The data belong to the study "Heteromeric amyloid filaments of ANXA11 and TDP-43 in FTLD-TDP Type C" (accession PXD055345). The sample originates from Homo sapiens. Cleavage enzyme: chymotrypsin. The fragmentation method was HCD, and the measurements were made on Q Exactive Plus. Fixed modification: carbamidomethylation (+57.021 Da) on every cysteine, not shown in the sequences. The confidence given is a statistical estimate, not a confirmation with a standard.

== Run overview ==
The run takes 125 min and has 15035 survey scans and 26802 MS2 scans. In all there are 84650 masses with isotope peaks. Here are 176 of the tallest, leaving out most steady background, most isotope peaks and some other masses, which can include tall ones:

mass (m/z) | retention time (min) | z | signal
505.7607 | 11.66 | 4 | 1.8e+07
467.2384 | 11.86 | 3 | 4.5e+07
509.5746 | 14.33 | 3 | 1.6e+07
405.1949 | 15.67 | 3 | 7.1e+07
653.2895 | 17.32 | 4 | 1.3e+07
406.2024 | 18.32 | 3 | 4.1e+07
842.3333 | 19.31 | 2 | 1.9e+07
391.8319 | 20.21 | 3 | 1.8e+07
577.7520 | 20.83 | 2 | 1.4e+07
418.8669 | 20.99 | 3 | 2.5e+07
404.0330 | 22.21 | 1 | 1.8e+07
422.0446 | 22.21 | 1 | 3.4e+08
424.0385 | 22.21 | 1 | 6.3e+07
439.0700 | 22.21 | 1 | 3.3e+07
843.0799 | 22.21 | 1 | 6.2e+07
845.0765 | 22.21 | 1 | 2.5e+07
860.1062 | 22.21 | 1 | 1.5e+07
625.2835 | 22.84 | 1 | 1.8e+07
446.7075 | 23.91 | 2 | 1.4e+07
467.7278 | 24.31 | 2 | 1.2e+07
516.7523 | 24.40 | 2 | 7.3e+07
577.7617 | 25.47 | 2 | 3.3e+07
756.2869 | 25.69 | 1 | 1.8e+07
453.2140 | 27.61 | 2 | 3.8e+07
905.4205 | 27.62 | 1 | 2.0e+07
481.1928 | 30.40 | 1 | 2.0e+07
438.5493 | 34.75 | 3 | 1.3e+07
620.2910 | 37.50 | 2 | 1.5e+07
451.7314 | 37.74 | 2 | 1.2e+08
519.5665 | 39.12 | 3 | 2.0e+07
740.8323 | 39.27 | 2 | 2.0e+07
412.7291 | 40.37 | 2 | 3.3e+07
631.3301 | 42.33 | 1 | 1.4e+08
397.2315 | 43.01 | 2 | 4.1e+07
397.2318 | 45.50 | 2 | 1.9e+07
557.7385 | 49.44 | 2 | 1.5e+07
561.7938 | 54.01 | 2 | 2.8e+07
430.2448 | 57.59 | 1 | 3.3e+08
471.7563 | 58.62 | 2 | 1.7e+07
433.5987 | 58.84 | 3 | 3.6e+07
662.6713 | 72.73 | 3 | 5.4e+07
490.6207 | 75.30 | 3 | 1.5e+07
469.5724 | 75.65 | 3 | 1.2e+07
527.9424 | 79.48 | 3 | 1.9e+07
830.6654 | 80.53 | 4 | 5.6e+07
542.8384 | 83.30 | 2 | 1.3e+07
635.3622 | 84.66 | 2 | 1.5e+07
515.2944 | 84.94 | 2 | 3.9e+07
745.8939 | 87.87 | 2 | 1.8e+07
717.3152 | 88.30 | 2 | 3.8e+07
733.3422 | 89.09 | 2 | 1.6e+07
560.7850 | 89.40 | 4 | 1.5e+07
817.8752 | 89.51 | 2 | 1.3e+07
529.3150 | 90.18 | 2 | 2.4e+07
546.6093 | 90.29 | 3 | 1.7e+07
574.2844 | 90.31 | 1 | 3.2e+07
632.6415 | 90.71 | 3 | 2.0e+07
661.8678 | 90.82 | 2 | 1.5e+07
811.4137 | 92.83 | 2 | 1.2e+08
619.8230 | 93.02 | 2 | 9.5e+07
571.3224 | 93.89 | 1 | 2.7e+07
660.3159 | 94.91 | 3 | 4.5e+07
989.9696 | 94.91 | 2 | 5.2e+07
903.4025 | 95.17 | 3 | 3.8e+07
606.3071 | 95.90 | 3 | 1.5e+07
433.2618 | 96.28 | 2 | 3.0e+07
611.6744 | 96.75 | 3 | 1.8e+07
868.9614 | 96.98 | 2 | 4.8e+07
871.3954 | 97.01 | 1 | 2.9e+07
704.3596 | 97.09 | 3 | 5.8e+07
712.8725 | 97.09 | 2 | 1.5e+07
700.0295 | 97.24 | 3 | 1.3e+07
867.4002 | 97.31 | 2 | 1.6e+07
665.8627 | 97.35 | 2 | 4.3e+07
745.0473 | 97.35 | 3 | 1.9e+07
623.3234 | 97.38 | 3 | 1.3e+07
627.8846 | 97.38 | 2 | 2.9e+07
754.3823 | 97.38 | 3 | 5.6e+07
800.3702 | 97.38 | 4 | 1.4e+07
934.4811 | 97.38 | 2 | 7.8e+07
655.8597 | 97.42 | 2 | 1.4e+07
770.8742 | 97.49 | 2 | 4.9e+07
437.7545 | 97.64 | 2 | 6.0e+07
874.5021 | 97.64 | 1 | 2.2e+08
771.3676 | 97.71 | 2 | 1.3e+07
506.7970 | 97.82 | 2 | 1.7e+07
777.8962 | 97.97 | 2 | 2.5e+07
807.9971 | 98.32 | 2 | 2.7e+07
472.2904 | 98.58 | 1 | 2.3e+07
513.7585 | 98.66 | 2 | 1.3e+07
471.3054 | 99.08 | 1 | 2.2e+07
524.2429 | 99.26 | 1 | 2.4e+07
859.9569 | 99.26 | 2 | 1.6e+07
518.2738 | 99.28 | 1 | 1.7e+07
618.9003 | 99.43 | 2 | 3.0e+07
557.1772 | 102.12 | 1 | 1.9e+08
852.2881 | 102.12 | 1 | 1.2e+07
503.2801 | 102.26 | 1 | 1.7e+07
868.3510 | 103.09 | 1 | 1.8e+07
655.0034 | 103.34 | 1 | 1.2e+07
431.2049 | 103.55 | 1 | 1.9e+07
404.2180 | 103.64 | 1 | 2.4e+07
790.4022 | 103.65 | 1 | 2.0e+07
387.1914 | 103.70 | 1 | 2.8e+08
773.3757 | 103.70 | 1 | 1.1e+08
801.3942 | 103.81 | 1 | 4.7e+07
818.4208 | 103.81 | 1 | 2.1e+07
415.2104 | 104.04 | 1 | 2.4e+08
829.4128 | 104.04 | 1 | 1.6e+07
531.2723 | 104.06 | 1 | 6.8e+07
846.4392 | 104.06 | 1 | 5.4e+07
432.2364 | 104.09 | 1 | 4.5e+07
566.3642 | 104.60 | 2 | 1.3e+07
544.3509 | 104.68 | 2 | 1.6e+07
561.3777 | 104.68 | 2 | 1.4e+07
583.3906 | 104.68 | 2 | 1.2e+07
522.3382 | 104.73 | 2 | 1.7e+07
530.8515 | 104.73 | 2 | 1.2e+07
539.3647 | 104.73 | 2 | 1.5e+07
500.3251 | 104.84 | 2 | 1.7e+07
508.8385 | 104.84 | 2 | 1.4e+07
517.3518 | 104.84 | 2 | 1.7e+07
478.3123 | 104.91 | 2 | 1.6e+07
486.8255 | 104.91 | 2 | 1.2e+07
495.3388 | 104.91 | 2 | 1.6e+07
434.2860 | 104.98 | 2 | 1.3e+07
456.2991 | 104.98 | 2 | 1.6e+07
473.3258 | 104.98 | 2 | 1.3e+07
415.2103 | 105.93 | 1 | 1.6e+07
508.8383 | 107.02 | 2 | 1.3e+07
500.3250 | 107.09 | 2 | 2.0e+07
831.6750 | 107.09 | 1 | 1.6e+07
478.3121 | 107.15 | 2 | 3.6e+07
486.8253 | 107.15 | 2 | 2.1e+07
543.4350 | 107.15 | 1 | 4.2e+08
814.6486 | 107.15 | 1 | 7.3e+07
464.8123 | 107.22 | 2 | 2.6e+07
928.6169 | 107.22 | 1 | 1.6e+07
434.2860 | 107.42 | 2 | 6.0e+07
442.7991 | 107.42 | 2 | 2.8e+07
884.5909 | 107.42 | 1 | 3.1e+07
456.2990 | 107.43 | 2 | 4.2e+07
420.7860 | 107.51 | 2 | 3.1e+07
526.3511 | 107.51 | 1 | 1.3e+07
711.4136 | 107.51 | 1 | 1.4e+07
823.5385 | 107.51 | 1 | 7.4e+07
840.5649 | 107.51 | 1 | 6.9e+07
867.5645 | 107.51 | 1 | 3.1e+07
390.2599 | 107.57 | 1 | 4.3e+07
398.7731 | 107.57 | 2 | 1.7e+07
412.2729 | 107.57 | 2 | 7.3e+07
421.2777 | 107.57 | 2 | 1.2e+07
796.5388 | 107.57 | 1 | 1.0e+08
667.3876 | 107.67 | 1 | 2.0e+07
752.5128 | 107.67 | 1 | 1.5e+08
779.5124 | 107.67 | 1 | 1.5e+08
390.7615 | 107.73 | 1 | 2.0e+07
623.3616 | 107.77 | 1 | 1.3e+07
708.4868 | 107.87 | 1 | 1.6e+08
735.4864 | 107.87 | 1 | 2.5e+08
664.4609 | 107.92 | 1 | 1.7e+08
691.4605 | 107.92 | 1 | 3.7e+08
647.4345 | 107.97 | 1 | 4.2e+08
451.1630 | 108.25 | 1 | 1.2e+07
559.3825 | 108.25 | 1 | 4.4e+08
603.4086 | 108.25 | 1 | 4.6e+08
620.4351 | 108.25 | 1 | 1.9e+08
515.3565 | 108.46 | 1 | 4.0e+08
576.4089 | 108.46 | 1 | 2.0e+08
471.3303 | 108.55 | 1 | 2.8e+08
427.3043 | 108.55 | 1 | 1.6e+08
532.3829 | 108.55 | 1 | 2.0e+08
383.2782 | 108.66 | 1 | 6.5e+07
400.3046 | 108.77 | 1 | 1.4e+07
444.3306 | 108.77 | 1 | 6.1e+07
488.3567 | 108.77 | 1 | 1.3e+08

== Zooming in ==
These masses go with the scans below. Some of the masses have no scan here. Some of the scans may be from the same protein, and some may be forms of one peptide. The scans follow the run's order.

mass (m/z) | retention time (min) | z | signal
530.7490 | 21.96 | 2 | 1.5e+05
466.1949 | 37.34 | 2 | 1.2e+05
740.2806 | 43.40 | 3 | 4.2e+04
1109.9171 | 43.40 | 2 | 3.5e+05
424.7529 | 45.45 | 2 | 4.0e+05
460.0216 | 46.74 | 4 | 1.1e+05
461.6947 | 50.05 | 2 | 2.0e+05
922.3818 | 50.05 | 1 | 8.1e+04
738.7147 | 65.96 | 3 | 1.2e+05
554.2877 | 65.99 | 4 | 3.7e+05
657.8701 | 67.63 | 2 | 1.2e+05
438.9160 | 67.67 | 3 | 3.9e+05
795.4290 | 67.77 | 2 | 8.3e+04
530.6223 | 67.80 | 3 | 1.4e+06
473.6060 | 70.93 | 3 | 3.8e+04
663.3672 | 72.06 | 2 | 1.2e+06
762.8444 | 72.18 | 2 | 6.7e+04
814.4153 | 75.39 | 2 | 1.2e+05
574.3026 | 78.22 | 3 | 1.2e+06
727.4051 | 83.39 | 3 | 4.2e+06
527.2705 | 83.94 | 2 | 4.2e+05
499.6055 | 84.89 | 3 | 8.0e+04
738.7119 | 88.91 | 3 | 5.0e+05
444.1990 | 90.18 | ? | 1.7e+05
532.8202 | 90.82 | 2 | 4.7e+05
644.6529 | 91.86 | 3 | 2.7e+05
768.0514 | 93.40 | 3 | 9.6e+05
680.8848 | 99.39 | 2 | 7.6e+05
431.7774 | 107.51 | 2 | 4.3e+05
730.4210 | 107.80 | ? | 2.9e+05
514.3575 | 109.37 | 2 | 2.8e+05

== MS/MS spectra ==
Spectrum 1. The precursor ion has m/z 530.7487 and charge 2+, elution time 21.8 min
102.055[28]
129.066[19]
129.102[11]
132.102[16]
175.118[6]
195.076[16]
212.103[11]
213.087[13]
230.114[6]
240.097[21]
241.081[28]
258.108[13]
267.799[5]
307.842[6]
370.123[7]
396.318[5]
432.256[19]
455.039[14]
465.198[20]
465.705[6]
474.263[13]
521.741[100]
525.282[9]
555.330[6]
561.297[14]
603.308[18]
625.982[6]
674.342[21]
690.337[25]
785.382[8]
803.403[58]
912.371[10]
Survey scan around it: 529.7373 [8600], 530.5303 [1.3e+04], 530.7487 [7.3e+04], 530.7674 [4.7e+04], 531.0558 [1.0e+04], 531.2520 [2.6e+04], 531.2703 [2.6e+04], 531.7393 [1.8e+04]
Peak assignments: 132.102 = y1 +L, 474.263 = y4 +REG, 603.308 = y5 +E, 674.342 = y6 +A, 803.403 = y7 +E, 258.108 = b2 +QE, 465.198 = b8++, 785.382 = y7-H2O, 240.097 = b2-H2O, 241.081 = b2-NH3, 370.123 = b3-NH3, 912.371 = b8-NH3, 230.114 = a2, 521.741 = precursor-H2O++, 102.055 = imm E
Peptide matches:
#1 QEEAEREGL: confident, 99%
Source protein: Maestro heat-like repeat-containing protein family member 1 (MROH1, Q8NDA8)

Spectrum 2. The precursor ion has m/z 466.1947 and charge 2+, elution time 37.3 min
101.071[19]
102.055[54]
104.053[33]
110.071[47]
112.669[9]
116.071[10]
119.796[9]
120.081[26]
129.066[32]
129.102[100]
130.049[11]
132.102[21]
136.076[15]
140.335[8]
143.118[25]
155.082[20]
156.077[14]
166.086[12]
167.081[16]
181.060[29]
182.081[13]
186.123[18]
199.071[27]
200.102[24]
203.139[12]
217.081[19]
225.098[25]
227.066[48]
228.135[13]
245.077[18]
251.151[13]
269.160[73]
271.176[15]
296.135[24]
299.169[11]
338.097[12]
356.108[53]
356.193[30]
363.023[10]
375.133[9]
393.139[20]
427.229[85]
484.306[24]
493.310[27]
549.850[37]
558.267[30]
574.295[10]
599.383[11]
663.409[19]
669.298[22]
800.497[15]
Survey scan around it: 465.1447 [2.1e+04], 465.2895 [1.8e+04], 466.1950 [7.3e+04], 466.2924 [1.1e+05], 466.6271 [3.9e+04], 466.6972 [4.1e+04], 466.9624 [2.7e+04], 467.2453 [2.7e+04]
Peak assignments: 132.102 = y1 +L, 269.160 = y2 +H, 356.193 = y3 +S, 427.229 = y4 +A, 558.267 = y5 +M, 245.077 = b2 +ED, 251.151 = y2-H2O, 669.298 = y6-H2O, 227.066 = b2-H2O, 356.108 = b3-H2O, 102.055 = a1, 217.081 = a2, 225.098 = internal-SH, 296.135 = internal-ASH, 104.053 = imm M, 110.071 = imm H
Peptide matches:
#1 EDEMASHL: confident, 99%
Source protein: A-kinase anchor protein 8-like (AKAP8L, Q9ULX6)

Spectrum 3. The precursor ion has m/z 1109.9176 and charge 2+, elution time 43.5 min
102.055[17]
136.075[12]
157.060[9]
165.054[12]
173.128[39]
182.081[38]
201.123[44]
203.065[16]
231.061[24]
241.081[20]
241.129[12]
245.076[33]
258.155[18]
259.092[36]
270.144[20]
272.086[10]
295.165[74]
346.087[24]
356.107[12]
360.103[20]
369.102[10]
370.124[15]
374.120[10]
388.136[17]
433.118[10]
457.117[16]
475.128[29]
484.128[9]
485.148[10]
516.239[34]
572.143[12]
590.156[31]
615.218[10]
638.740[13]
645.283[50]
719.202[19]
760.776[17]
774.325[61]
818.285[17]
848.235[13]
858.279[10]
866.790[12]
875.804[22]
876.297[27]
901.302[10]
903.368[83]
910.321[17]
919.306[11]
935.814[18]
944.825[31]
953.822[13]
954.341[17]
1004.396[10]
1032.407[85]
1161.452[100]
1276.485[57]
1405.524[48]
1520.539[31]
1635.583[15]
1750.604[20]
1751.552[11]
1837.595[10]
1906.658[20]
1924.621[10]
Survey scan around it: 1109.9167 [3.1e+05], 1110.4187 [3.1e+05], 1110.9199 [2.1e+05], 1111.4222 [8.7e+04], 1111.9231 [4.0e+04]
Peak assignments: 182.081 = y1 +Y, 295.165 = y2 +L, 258.155 = b2 +TR, 516.239 = b4 +EE, 645.283 = b5 +E, 774.325 = b6 +E, 903.368 = b7 +E, 1032.407 = b8 +E, 1161.452 = b9 +E, 1276.485 = b10 +D, 638.740 = b10++, 1405.524 = b11 +E, 1520.539 = b12 +D, 760.776 = b12++, 1635.583 = b13 +D, 818.285 = b13++, 1750.604 = b14 +D, 875.804 = b14++, 241.129 = b2-NH3, 866.790 = b14-H2O++, 910.321 = b15-H2O++, 1906.658 = b16-H2O, 953.822 = b16-H2O++, 173.128 = internal-SL-CO, 201.123 = internal-SL, 203.065 = internal-DS, 231.061 = internal-DD, 241.081 = internal-EE-H2O, 245.076 = internal-ED, 259.092 = internal-EE, 346.087 = internal-DDD, 356.107 = internal-EED-H2O, 360.103 = internal-DED, 370.124 = internal-EEE-H2O, 374.120 = internal-EED, 388.136 = internal-EEE, 433.118 = internal-DDDS, 475.128 = internal-DEDD, 102.055 = imm E, 136.075 = imm Y
Peptide matches:
#1 TREEEEEEEDEDDDSSLY: confident, 99%
Source protein: Phosphatase and actin regulator 1 (PHACTR1, Q9C0D0)

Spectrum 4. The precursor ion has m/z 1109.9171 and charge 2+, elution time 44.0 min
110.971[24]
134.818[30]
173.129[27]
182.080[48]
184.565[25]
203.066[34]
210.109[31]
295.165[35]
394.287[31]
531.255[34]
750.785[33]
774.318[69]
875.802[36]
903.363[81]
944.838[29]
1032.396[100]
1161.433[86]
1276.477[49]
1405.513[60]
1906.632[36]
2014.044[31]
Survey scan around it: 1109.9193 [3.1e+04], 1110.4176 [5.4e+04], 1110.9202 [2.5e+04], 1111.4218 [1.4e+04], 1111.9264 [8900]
Same precursor as scan 3. Recurring here: scan 3's b7, b8, b9, b10, b11, b14++, y1 and y2.
Peak assignments: 182.080 = y1 +Y, 295.165 = y2 +L, 774.318 = b6, 903.363 = b7 +E, 1032.396 = b8 +E, 1161.433 = b9 +E, 1276.477 = b10 +D, 1405.513 = b11 +E, 875.802 = b14++ +DDD, 1906.632 = b16-H2O, 203.066 = internal-DS
Peptide matches:
#1 TREEEEEEEDEDDDSSLY: confident, 99%
Source protein: Phosphatase and actin regulator 1 (PHACTR1, Q9C0D0)

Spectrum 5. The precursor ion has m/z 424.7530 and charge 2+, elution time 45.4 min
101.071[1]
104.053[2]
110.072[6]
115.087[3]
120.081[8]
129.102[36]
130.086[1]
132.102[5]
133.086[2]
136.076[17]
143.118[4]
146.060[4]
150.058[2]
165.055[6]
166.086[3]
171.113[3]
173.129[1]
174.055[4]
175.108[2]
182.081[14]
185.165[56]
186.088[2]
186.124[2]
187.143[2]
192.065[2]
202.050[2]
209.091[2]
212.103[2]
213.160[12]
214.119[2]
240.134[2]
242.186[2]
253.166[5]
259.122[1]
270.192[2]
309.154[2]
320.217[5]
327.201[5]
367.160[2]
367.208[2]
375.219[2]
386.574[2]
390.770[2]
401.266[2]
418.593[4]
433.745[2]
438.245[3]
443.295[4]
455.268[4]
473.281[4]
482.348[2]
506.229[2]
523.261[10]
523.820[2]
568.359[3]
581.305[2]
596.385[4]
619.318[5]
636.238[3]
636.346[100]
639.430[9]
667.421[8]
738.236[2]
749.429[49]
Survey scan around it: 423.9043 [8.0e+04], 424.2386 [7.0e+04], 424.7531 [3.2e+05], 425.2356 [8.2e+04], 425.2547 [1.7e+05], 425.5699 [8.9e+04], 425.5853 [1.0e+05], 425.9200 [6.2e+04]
Peak assignments: 182.081 = y1 +Y, 367.160 = y3 +NA, 523.261 = y4 +R, 636.346 = y5 +L, 749.429 = y6 +L, 375.219 = y6++, 213.160 = b2 +VL, 482.348 = b4 +LR, 596.385 = b5 +N, 667.421 = b6 +A, 619.318 = y5-NH3, 185.165 = a2, 639.430 = a6, 186.088 = internal-NA, 270.192 = internal-LR, 455.268 = internal-LRNA, 136.076 = imm Y
Peptide matches:
#1 VLLRNAY: fairly confident, 95%
Source protein: Nck-associated protein 1 (NCKAP1, Q9Y2A7) (or a close relative)

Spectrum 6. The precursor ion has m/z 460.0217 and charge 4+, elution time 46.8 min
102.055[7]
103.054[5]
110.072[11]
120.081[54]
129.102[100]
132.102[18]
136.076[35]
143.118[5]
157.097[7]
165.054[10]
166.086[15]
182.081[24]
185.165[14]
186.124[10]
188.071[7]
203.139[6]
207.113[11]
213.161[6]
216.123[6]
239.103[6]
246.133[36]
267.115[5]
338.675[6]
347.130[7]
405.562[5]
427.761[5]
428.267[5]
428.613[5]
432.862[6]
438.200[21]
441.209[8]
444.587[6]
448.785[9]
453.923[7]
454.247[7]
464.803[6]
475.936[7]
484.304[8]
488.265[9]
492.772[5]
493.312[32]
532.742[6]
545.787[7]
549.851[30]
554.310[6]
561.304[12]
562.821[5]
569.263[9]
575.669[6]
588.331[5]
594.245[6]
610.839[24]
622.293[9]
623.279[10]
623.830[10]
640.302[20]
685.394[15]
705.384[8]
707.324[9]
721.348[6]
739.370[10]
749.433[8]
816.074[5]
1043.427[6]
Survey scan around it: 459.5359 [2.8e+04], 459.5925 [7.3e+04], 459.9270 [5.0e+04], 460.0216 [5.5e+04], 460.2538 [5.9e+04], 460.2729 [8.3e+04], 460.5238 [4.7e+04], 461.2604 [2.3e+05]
Peak assignments: 132.102 = y1 +L, 203.139 = y2 +A, 464.803 = y9++, 493.312 = y10++ +G, 549.851 = y11++ +I, 441.209 = b4, 569.263 = b6 +AG, 640.302 = b7 +A, 739.370 = b8 +V, 622.293 = b7-H2O, 623.279 = b7-NH3, 721.348 = b8-H2O
Peptide matches:
#1 (-17.03)-QSKNAGAVIGKGGKNIKAL: fairly confident, 90%
Source protein: Heterogeneous nuclear ribonucleoprotein K (HNRNPK, P61978)

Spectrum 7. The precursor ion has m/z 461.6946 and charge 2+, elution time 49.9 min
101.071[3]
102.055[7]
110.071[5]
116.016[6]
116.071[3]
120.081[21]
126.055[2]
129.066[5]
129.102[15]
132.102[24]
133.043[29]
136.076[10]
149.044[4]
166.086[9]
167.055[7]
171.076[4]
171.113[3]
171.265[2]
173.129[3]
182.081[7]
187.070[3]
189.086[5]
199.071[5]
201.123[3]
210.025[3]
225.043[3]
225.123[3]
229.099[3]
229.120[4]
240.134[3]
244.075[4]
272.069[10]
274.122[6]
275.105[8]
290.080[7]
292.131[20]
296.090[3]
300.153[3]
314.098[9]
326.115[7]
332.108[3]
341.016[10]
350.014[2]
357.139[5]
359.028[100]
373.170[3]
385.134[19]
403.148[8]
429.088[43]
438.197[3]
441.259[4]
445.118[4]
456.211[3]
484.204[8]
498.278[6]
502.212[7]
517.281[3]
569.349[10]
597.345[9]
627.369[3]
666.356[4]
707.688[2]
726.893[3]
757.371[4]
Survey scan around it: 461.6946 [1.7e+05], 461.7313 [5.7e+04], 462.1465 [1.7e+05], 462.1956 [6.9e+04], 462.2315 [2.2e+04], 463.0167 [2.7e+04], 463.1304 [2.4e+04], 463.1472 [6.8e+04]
Peak assignments: 132.102 = y1 +L, 292.131 = y2 +C, 332.108 = b3 +ESD, 403.148 = b4 +A, 502.212 = b5 +V, 274.122 = y2-H2O, 199.071 = b2-H2O, 314.098 = b3-H2O, 385.134 = b4-H2O, 484.204 = b5-H2O, 102.055 = a1, 189.086 = a2, 300.153 = internal-AVE, 373.170 = internal-SDAV, 133.043 = imm C(cam)
Peptide matches:
#1 ESDAVECL: fairly confident, 95%
Source protein: Heterogeneous nuclear ribonucleoprotein K (HNRNPK, P61978)

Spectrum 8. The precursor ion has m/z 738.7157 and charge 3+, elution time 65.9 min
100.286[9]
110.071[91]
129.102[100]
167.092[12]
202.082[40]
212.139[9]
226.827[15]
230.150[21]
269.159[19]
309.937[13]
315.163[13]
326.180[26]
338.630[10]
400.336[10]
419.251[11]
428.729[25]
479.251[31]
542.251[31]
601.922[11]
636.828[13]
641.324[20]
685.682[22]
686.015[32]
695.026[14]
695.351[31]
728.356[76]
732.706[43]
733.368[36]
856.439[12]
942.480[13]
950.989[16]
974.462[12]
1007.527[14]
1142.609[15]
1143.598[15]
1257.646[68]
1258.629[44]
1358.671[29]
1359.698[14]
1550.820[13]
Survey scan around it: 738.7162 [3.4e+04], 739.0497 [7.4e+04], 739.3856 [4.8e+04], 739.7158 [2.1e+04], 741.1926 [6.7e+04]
Peak assignments: 269.159 = y2 +HL, 326.180 = y3 +G, 542.251 = y5 +SE, 641.324 = y6 +V, 728.356 = y7 +S, 856.439 = y8 +K, 428.729 = y8++, 479.251 = y9++ +T, 636.828 = y12++ +SLD, 202.082 = b2 +SN, 315.163 = b3 +L, 942.480 = b8, 1142.609 = b10 +SL, 1257.646 = b11 +D, 1358.671 = b12 +T, 732.706 = precursor-H2O+++, 212.139 = internal-TK-H2O, 230.150 = internal-TK, 110.071 = imm H
Peptide matches:
#1 SNLQIRETSLDTKSVSEGHL: confident, 99%
Source protein: Glial fibrillary acidic protein (GFAP, P14136)

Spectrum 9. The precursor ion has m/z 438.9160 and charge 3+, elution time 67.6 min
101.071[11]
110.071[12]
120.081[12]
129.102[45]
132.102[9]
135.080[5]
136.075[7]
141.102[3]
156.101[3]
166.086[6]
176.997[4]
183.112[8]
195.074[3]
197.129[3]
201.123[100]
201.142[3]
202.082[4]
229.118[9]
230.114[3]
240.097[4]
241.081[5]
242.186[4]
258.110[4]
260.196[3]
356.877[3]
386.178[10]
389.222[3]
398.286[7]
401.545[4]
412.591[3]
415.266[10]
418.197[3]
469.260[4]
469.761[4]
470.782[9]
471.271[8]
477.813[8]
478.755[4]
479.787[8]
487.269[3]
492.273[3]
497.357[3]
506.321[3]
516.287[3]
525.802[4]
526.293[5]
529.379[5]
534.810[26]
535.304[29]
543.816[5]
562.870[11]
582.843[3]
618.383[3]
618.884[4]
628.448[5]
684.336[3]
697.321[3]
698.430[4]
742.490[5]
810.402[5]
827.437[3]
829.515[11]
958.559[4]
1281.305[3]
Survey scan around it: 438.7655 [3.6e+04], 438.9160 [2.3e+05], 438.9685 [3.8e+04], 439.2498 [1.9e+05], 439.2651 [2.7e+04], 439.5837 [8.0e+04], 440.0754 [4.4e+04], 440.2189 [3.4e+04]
Peak assignments: 132.102 = y1 +L, 260.196 = y2 +K, 529.379 = y4 +RL, 628.448 = y5 +V, 742.490 = y6 +N, 415.266 = y7++ +S, 958.559 = y8 +E, 479.787 = y8++, 543.816 = y9++ +Q, 229.118 = b2 +DL, 242.186 = y2-H2O, 470.782 = y8-H2O++, 471.271 = y8-NH3++, 534.810 = y9-H2O++, 535.304 = y9-NH3++, 201.123 = a2, 202.082 = internal-SN, 230.114 = internal-QE-CO, 240.097 = internal-QE-H2O, 258.110 = internal-QE, 398.286 = internal-RLK, 497.357 = internal-VRLK, 101.071 = imm Q
Peptide matches:
#1 DLQESNVRLKL: confident, 99%
Source protein: Septin-6 (SEPTIN6, Q14141)

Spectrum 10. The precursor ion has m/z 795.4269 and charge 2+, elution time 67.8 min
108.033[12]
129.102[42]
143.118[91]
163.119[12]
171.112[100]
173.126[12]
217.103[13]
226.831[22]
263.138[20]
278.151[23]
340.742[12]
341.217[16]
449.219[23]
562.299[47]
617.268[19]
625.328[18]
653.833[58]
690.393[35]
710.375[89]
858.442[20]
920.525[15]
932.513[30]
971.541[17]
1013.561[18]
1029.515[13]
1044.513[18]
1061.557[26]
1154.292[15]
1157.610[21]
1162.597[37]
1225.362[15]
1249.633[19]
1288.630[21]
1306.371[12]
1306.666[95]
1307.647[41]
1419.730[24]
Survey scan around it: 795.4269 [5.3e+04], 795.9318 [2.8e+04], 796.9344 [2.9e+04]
Peak assignments: 278.151 = y2 +KM, 449.219 = y4 +GN, 562.299 = y5 +I, 690.393 = y6 +K, 932.513 = y8 +EL, 1061.557 = y9 +E, 1162.597 = y10 +T, 1249.633 = y11 +S, 625.328 = y11++, 1306.666 = y12 +G, 653.833 = y12++, 1419.730 = y13 +I, 710.375 = y13++, 171.112 = b2 +AV, 341.217 = b4 +IG, 1044.513 = y9-NH3, 1288.630 = y12-H2O, 143.118 = a2
Peptide matches:
#1 AVIGSTEELKIGNKM: confident, 99%
Source protein: Septin-6 (SEPTIN6, Q14141)

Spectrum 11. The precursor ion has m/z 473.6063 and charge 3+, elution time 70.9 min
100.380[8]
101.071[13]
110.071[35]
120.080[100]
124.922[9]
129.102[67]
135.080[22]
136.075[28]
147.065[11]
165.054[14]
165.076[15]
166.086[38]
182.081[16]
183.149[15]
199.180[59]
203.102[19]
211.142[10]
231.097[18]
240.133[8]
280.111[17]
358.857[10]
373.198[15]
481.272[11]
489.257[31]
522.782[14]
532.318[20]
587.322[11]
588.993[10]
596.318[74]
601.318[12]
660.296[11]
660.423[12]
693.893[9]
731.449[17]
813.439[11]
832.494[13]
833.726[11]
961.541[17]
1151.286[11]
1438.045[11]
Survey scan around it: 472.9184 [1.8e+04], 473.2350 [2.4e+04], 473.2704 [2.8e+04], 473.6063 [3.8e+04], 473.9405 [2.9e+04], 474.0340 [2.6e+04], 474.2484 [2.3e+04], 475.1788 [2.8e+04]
Peak assignments: 166.086 = y1 +F, 532.318 = y4 +IRP, 660.423 = y5 +K, 731.449 = y6 +A, 832.494 = y7 +T, 961.541 = y8 +E, 481.272 = y8++, 596.318 = y10++ +TE, 587.322 = y10-H2O++, 199.180 = a2, 203.102 = internal-TE-CO, 231.097 = internal-TE, 120.080 = imm F
Peptide matches:
#1 IITEETAKIRPF with an M+1 precursor: confident, 99%
Source protein: Phenylalanine--tRNA ligase beta subunit (FARSB, Q9NSD9)

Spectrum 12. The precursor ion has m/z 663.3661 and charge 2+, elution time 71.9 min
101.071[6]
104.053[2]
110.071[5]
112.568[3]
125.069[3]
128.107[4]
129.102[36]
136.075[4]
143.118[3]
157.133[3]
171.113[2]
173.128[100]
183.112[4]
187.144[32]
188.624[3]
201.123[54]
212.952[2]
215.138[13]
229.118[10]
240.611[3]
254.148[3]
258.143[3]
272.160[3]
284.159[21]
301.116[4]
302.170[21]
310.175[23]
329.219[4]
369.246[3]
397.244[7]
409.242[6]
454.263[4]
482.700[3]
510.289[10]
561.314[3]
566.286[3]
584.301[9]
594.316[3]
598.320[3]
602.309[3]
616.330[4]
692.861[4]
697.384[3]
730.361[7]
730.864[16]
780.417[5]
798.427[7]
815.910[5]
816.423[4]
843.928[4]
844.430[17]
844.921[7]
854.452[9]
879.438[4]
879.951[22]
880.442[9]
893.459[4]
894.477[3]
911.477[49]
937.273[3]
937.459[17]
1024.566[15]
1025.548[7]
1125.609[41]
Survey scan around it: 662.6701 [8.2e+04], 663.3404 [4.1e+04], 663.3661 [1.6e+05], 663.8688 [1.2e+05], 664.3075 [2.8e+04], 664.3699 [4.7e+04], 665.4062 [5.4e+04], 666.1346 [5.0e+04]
Peak assignments: 310.175 = y2 +KY, 409.242 = y3 +V, 510.289 = y4 +T, 854.452 = y8, 911.477 = y9 +G, 1024.566 = y10 +L, 1125.609 = y11 +T, 201.123 = b2 +TV, 302.170 = b3 +T, 780.417 = y7-NH3, 183.112 = b2-H2O, 284.159 = b3-H2O, 397.244 = b4-H2O, 454.263 = b5-H2O, 798.427 = b9-H2O, 173.128 = a2, 143.118 = internal-LG-CO, 171.113 = internal-LG, 187.144 = internal-TL-CO, 215.138 = internal-TL, 254.148 = internal-TLG-H2O, 272.160 = internal-TLG, 329.219 = internal-TVK, 136.075 = imm Y
Peptide matches:
#1 TVTLGGTSVTVKY: confident, 99%
Source protein: Protein FAM210A (FAM210A, Q96ND0)

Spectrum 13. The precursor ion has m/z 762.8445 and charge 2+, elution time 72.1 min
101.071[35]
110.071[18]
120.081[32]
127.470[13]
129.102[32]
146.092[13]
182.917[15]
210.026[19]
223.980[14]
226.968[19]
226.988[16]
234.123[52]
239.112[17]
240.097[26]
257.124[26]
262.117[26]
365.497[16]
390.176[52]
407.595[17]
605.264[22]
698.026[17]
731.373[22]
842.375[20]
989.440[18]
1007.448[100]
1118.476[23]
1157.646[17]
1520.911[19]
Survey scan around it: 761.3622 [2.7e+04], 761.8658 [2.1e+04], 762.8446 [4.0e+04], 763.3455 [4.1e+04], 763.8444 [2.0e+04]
Peak assignments: 605.264 = y6, 262.117 = b2 +NF, 390.176 = b3 +Q, 1007.448 = b9, 1118.476 = y11-NH3, 989.440 = b9-H2O, 234.123 = a2, 257.124 = internal-QQ, 101.071 = imm Q, 110.071 = imm H, 120.081 = imm F
Peptide matches:
#1 NFQQPGFTSGTGHF: fairly confident, 90%
Source protein: Golgi-associated plant pathogenesis-related protein 1 (GLIPR2, Q9H4G4)

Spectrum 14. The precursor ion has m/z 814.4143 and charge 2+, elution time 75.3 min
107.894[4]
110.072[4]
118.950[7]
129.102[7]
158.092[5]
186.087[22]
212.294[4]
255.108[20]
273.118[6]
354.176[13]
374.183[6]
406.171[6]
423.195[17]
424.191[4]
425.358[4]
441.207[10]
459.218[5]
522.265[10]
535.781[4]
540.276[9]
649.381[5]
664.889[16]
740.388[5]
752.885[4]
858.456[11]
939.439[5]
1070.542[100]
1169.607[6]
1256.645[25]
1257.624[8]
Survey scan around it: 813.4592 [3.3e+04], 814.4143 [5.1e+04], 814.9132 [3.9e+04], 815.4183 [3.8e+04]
Peak assignments: 1070.542 = y10, 1169.607 = y11 +V, 1256.645 = y12 +S, 186.087 = b2 +NA, 273.118 = b3 +S, 459.218 = b5 +VS, 255.108 = b3-H2O, 354.176 = b4-H2O, 441.207 = b5-H2O, 540.276 = b6-H2O, 158.092 = a2
Peptide matches:
#1 NASVSVPDSSGPERIL: fairly confident, 90%
Source protein: Heterogeneous nuclear ribonucleoprotein K (HNRNPK, P61978)

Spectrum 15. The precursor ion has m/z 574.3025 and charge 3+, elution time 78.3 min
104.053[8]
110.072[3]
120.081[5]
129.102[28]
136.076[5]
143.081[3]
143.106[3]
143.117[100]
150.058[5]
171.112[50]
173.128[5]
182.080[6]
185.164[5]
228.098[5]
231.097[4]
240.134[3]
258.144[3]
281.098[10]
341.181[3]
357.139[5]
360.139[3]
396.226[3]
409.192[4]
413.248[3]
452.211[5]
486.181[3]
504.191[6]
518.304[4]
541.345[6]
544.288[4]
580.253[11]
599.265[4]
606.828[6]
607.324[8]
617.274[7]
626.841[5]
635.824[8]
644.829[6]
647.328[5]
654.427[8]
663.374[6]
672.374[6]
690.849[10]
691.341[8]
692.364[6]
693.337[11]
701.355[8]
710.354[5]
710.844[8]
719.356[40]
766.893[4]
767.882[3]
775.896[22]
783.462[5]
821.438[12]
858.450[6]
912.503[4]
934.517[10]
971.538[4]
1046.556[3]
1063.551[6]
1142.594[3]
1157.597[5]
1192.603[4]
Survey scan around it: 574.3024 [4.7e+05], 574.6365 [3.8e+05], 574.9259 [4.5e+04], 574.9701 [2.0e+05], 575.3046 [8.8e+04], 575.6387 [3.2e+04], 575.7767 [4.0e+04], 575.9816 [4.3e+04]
Against scan 10, the neutral mass is about 131.05 Da heavier. Shared peaks include that scan's b2. Moved by the same mass: that scan's y2 to 409.192 (y3 here), y4 to 580.253 (y5 here), y5 to 693.337 (y6 here), y6 to 821.438 (y7 here), y8 to 1063.551 (y9 here).
Peak assignments: 150.058 = y1 +M, 281.098 = y2 +M, 409.192 = y3 +K, 580.253 = y5 +GN, 693.337 = y6 +I, 821.438 = y7 +K, 934.517 = y8 +L, 1063.551 = y9 +E, 1192.603 = y10 +E, 647.328 = y11++ +T, 690.849 = y12++ +S, 719.356 = y13++ +G, 775.896 = y14++ +I, 171.112 = b2 +AV, 710.354 = y13-H2O++, 710.844 = y13-NH3++, 766.893 = y14-H2O++, 143.117 = a2, 231.097 = internal-TE, 240.134 = internal-IGS-H2O, 258.144 = internal-IGS, 360.139 = internal-TEE, 413.248 = internal-KIGN, 104.053 = imm M
Peptide matches:
#1 AVIGSTEELKIGNKMM: confident, 99%
Source protein: Septin-6 (SEPTIN6, Q14141)

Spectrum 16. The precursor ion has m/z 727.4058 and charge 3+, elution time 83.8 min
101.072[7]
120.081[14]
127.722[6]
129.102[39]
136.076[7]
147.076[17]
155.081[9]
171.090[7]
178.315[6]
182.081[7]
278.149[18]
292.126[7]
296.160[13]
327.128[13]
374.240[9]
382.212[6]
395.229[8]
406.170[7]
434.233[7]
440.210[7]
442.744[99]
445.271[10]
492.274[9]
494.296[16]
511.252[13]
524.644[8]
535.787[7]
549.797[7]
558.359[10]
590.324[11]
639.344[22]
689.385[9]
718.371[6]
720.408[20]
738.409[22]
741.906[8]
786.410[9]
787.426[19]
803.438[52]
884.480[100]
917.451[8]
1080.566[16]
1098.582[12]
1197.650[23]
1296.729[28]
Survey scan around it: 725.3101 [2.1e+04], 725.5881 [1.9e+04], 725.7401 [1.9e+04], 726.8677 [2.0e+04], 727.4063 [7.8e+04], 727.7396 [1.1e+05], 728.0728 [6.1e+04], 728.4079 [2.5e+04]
Peak assignments: none made
Peptide matches: no confident match

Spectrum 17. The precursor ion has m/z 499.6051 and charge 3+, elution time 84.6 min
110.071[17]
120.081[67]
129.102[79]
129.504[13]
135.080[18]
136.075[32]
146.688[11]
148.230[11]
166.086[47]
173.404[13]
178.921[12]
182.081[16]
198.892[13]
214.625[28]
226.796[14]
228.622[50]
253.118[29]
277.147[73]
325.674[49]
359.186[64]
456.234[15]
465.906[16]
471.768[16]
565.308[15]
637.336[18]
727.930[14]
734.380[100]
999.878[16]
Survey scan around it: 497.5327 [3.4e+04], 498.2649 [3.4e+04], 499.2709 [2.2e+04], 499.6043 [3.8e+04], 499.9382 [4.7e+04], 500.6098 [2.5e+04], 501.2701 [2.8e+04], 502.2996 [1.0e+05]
Peak assignments: 166.086 = y1 +F, 637.336 = y5, 734.380 = y6 +P, 359.186 = b3 +ARM, 456.234 = b4 +P, 228.622 = b4++, 277.147 = b5++ +P, 325.674 = b6++ +P, 120.081 = imm F
Peptide matches:
#1 ARMPPPLPTRVDF: confident, 99%
Source protein: Glial fibrillary acidic protein (GFAP, P14136)

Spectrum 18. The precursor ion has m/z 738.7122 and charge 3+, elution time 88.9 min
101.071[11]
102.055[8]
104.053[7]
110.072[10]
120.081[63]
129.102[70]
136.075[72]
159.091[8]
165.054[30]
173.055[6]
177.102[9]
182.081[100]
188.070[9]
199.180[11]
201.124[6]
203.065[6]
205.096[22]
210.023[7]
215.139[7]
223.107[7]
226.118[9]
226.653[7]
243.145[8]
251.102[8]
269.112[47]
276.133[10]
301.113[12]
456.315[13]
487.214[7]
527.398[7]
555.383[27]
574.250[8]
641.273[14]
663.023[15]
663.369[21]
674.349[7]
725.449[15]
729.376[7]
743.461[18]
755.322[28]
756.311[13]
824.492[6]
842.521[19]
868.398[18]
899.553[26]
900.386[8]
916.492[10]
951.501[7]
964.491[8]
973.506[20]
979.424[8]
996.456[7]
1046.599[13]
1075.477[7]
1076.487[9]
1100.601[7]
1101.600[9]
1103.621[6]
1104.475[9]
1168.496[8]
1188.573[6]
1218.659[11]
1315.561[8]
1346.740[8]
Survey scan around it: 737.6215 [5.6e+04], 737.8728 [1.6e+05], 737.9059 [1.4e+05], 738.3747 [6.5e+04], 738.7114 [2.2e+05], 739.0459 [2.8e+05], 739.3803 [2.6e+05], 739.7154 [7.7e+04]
Peak assignments: 182.081 = y1 +Y, 269.112 = y2 +S, 641.273 = y5 +KED, 755.322 = y6 +N, 868.398 = y7 +I, 996.456 = y8 +Q, 1168.496 = y10 +GD, 1315.561 = y11 +F, 456.315 = b4, 555.383 = b5 +V, 743.461 = b7 +ST, 842.521 = b8 +V, 899.553 = b9 +G, 1046.599 = b10 +F, 1103.621 = b11 +G, 1218.659 = b12 +D, 1346.740 = b13 +Q, 973.506 = b18++, 251.102 = y2-H2O, 979.424 = y8-NH3, 725.449 = b7-H2O, 964.491 = b18-H2O++, 173.055 = internal-GD, 177.102 = internal-GF-CO, 201.124 = internal-TV, 203.065 = internal-DS, 205.096 = internal-GF, 215.139 = internal-LT, 243.145 = internal-NK, 301.113 = internal-GDQ, 487.214 = internal-NKED, 101.071 = imm Q, 102.055 = imm E, 120.081 = imm F, 136.075 = imm Y
Peptide matches:
#1 KLTIVSTVGFGDQINKEDSY: confident, 99%
Source protein: Septin-6 (SEPTIN6, Q14141)

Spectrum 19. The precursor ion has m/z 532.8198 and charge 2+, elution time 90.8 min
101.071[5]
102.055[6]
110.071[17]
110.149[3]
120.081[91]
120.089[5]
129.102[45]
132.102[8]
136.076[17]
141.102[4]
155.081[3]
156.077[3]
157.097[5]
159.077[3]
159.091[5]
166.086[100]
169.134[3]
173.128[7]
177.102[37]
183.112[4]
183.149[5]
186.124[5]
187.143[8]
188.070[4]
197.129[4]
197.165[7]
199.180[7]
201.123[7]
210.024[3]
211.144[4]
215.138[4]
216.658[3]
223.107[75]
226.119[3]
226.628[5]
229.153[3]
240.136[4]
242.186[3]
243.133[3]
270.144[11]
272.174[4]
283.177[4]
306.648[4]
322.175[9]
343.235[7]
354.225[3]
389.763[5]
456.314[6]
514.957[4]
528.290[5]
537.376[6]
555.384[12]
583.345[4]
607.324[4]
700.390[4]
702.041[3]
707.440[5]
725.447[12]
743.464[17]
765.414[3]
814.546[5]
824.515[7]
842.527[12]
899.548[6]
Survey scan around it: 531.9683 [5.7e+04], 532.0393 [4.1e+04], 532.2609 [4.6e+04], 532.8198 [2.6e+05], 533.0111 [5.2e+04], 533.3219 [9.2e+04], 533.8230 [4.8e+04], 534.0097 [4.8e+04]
Compared with scan 18, the neutral mass is about 1149.49 Da lighter. Shared peaks include scan 18's b4, b5, b7, b8 and b9.
Peak assignments: 166.086 = y1 +F, 223.107 = y2 +G, 322.175 = y3 +V, 242.186 = b2 +KL, 343.235 = b3 +T, 456.314 = b4 +I, 555.384 = b5 +V, 743.464 = b7 +ST, 842.527 = b8 +V, 899.548 = b9 +G, 537.376 = b5-H2O, 725.447 = b7-H2O, 824.515 = b8-H2O, 129.102 = internal-VG-CO, 157.097 = internal-VG, 173.128 = internal-TV-CO, 183.112 = internal-TV-H2O, 187.143 = internal-LT-CO, 197.129 = internal-LT-H2O, 201.123 = internal-TV, 215.138 = internal-LT, 120.081 = imm F
Peptide matches:
#1 KLTIVSTVGF: confident, 99%
Source protein: Septin-6 (SEPTIN6, Q14141)

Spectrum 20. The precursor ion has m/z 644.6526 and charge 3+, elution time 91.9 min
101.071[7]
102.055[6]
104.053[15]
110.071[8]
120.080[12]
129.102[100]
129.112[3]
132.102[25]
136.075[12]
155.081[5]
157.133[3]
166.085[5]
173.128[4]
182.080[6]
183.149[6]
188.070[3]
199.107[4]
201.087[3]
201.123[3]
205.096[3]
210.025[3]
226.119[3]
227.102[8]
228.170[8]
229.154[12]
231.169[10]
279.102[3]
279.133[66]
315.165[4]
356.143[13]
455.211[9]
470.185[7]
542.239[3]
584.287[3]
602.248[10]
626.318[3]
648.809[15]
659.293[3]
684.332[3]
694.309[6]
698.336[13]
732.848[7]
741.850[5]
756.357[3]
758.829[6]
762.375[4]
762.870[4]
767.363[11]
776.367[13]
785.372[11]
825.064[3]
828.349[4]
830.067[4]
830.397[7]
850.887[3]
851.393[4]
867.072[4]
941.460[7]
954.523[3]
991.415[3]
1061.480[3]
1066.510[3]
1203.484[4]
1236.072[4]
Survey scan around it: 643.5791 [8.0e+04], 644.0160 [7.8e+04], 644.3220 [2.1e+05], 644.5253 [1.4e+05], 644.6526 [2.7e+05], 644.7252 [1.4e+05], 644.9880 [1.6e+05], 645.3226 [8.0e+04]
Peak assignments: 132.102 = y1 +L, 231.169 = y2 +V, 315.165 = b3 +KGE, 941.460 = b8, 584.287 = b10++ +PE, 648.809 = b11++ +E, 698.336 = b12++ +V, 741.850 = b13++ +S, 785.372 = b14++ +S, 850.887 = b15++ +M, 732.848 = b13-H2O++, 776.367 = b14-H2O++, 356.143 = internal-PEE, 455.211 = internal-PEEV, 102.055 = imm E, 104.053 = imm M, 120.080 = imm F, 136.075 = imm Y, 851.393 = b15++ iso1
Peptide matches:
#1 KGETKSFYPEEVSSMVL with an M+1 precursor: confident, 99%
Source protein: Heat shock cognate 71 kDa protein (HSPA8, P11142)

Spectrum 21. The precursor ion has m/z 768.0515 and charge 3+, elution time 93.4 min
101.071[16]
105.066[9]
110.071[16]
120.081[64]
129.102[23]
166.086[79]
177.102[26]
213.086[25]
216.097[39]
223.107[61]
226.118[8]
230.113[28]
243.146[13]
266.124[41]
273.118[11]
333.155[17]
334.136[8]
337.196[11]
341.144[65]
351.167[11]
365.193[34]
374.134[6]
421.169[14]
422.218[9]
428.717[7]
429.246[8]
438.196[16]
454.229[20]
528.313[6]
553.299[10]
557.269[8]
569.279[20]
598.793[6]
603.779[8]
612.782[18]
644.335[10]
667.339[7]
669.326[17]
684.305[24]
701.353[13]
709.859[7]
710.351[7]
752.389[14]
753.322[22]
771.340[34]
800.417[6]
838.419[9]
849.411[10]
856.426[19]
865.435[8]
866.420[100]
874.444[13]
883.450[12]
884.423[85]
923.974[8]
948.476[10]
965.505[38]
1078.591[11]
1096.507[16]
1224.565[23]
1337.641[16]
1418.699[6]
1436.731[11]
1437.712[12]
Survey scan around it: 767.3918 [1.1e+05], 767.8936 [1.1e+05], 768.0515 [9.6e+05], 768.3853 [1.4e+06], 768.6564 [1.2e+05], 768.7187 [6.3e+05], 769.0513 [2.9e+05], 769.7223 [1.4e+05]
Peak assignments: 166.086 = y1 +F, 223.107 = y2 +G, 351.167 = y3 +Q, 438.196 = y4 +S, 752.389 = y7 +KSV, 866.420 = y8 +N, 965.505 = y9 +V, 1078.591 = y10 +L, 1418.699 = y13 +PDQ, 709.859 = y13++, 266.124 = b3 +AGH, 365.193 = b4 +V, 422.218 = b5 +G, 569.279 = b6 +F, 684.305 = b7 +D, 771.340 = b8 +S, 884.423 = b9 +L, 1096.507 = b11 +PD, 1224.565 = b12 +Q, 612.782 = b12++, 1337.641 = b13 +L, 669.326 = b13++, 1436.731 = b14 +V, 883.450 = b17++ +NKS, 333.155 = y3-H2O, 334.136 = y3-NH3, 421.169 = y4-NH3, 849.411 = y8-NH3, 948.476 = y9-NH3, 701.353 = y13-NH3++, 753.322 = b8-H2O, 603.779 = b12-H2O++, 710.351 = b14-NH3++, 874.444 = b17-H2O++, 923.974 = b18-H2O++, 101.071 = a2, 337.196 = a4, 856.426 = a9, 213.086 = internal-PD, 216.097 = internal-SQ, 243.146 = internal-NK, 273.118 = internal-SQG, 341.144 = internal-PDQ, 429.246 = internal-VNKS, 454.229 = internal-LPDQ, 553.299 = internal-PDQLV, 667.339 = internal-PDQLVN, 110.071 = imm H, 120.081 = imm F
Peptide matches:
#1 AGHVGFDSLPDQLVNKSVSQGF: confident, 99%
Source protein: Septin-6 (SEPTIN6, Q14141)

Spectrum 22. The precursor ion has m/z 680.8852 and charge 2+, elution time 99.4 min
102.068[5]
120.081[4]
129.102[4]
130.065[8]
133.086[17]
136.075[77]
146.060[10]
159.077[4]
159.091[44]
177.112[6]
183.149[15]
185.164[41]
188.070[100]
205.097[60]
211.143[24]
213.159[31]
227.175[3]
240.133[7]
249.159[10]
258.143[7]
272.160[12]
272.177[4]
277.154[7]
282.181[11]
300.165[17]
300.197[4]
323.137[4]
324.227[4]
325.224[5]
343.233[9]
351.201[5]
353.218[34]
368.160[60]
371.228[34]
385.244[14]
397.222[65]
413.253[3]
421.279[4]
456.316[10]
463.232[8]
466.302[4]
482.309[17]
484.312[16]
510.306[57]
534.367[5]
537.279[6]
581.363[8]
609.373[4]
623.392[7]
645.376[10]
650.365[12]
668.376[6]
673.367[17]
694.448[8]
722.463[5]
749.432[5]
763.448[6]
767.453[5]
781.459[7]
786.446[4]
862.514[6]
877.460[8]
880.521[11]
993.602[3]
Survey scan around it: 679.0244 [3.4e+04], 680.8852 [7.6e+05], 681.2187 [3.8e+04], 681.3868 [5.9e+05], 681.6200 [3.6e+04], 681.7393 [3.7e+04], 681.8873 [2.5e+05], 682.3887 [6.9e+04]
Peak assignments: 205.097 = y1 +W, 368.160 = y2 +Y, 877.460 = y6, 213.159 = b2 +IV, 371.228 = b4 +SA, 484.312 = b5 +I, 581.363 = b6 +P, 694.448 = b7 +I, 880.521 = b8 +W, 993.602 = b9 +L, 463.232 = y3-H2O, 282.181 = b3-H2O, 353.218 = b4-H2O, 466.302 = b5-H2O, 862.514 = b8-H2O, 185.164 = a2, 343.233 = a4, 456.316 = a5, 159.077 = internal-SA, 183.149 = internal-IP-CO, 211.143 = internal-IP, 240.133 = internal-VSA-H2O, 249.159 = internal-LY-CO, 258.143 = internal-VSA, 272.160 = internal-SAI, 277.154 = internal-LY, 324.227 = internal-IPI, 397.222 = internal-PIW, 413.253 = internal-IWL, 510.306 = internal-IPIW, 673.367 = internal-PIWLY, 136.075 = imm Y, 159.091 = imm W
Peptide matches:
#1 IVSAIPIWLYW: confident, 99%
Source protein: Translocon-associated protein subunit gamma (SSR3, Q9UNL2)

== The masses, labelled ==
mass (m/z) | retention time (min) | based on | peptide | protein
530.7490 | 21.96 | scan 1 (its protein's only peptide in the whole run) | QEEAEREGL | MROH1 (rests on one peptide)
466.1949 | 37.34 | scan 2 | EDEMASHL | AKAP8L
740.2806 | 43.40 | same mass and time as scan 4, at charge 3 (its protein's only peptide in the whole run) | TREEEEEEEDEDDDSSLY | PHACTR1 (rests on one peptide)
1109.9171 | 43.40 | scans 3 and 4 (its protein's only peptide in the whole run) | TREEEEEEEDEDDDSSLY | PHACTR1 (rests on one peptide)
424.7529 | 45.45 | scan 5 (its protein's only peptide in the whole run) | VLLRNAY | NCKAP1 (or a close relative) (rests on one peptide)
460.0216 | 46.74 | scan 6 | (-17.03)-QSKNAGAVIGKGGKNIKAL | HNRNPK
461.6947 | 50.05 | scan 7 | ESDAVECL | HNRNPK
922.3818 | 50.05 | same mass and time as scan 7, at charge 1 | ESDAVECL | HNRNPK
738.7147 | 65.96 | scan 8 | SNLQIRETSLDTKSVSEGHL | GFAP
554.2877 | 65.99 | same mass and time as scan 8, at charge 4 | SNLQIRETSLDTKSVSEGHL | GFAP
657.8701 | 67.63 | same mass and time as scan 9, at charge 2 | DLQESNVRLKL | SEPTIN6
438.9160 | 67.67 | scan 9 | DLQESNVRLKL | SEPTIN6
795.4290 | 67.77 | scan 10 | AVIGSTEELKIGNKM | SEPTIN6
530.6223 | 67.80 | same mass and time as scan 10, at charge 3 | AVIGSTEELKIGNKM | SEPTIN6
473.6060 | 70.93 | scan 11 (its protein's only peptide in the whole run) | IITEETAKIRPF with an M+1 precursor | FARSB (rests on one peptide)
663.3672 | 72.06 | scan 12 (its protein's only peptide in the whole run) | TVTLGGTSVTVKY | FAM210A (rests on one peptide)
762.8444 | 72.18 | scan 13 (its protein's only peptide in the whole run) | NFQQPGFTSGTGHF | GLIPR2 (rests on one peptide)
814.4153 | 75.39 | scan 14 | NASVSVPDSSGPERIL | HNRNPK
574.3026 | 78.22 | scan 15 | AVIGSTEELKIGNKMM | SEPTIN6
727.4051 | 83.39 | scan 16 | unknown | -
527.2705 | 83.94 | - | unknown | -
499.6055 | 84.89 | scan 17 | ARMPPPLPTRVDF | GFAP
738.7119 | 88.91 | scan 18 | KLTIVSTVGFGDQINKEDSY | SEPTIN6
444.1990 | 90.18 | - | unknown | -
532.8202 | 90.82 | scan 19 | KLTIVSTVGF | SEPTIN6
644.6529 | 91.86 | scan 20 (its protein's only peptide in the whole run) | KGETKSFYPEEVSSMVL with an M+1 precursor | HSPA8 (rests on one peptide)
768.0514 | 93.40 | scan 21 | AGHVGFDSLPDQLVNKSVSQGF | SEPTIN6
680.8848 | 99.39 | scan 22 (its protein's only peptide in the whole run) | IVSAIPIWLYW | SSR3 (rests on one peptide)
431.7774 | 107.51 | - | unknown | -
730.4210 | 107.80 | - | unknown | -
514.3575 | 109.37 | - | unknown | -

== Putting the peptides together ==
- Scans 6, 7 and 14: 3 peptides of Heterogeneous nuclear ribonucleoprotein K (HNRNPK, P61978). These scans cover residues 50-68, 73-88 and 126-133 of its 463 residues.
- Scans 8 and 17: 2 peptides of Glial fibrillary acidic protein (GFAP, P14136). These scans cover residues 40-52 and 385-404 of its 432 residues.
- Scans 9, 10, 15, 18, 19 and 21: 6 peptides of Septin-6 (SEPTIN6, Q14141). These scans cover residues 20-41, 87-115 and 236-251 of its 434 residues.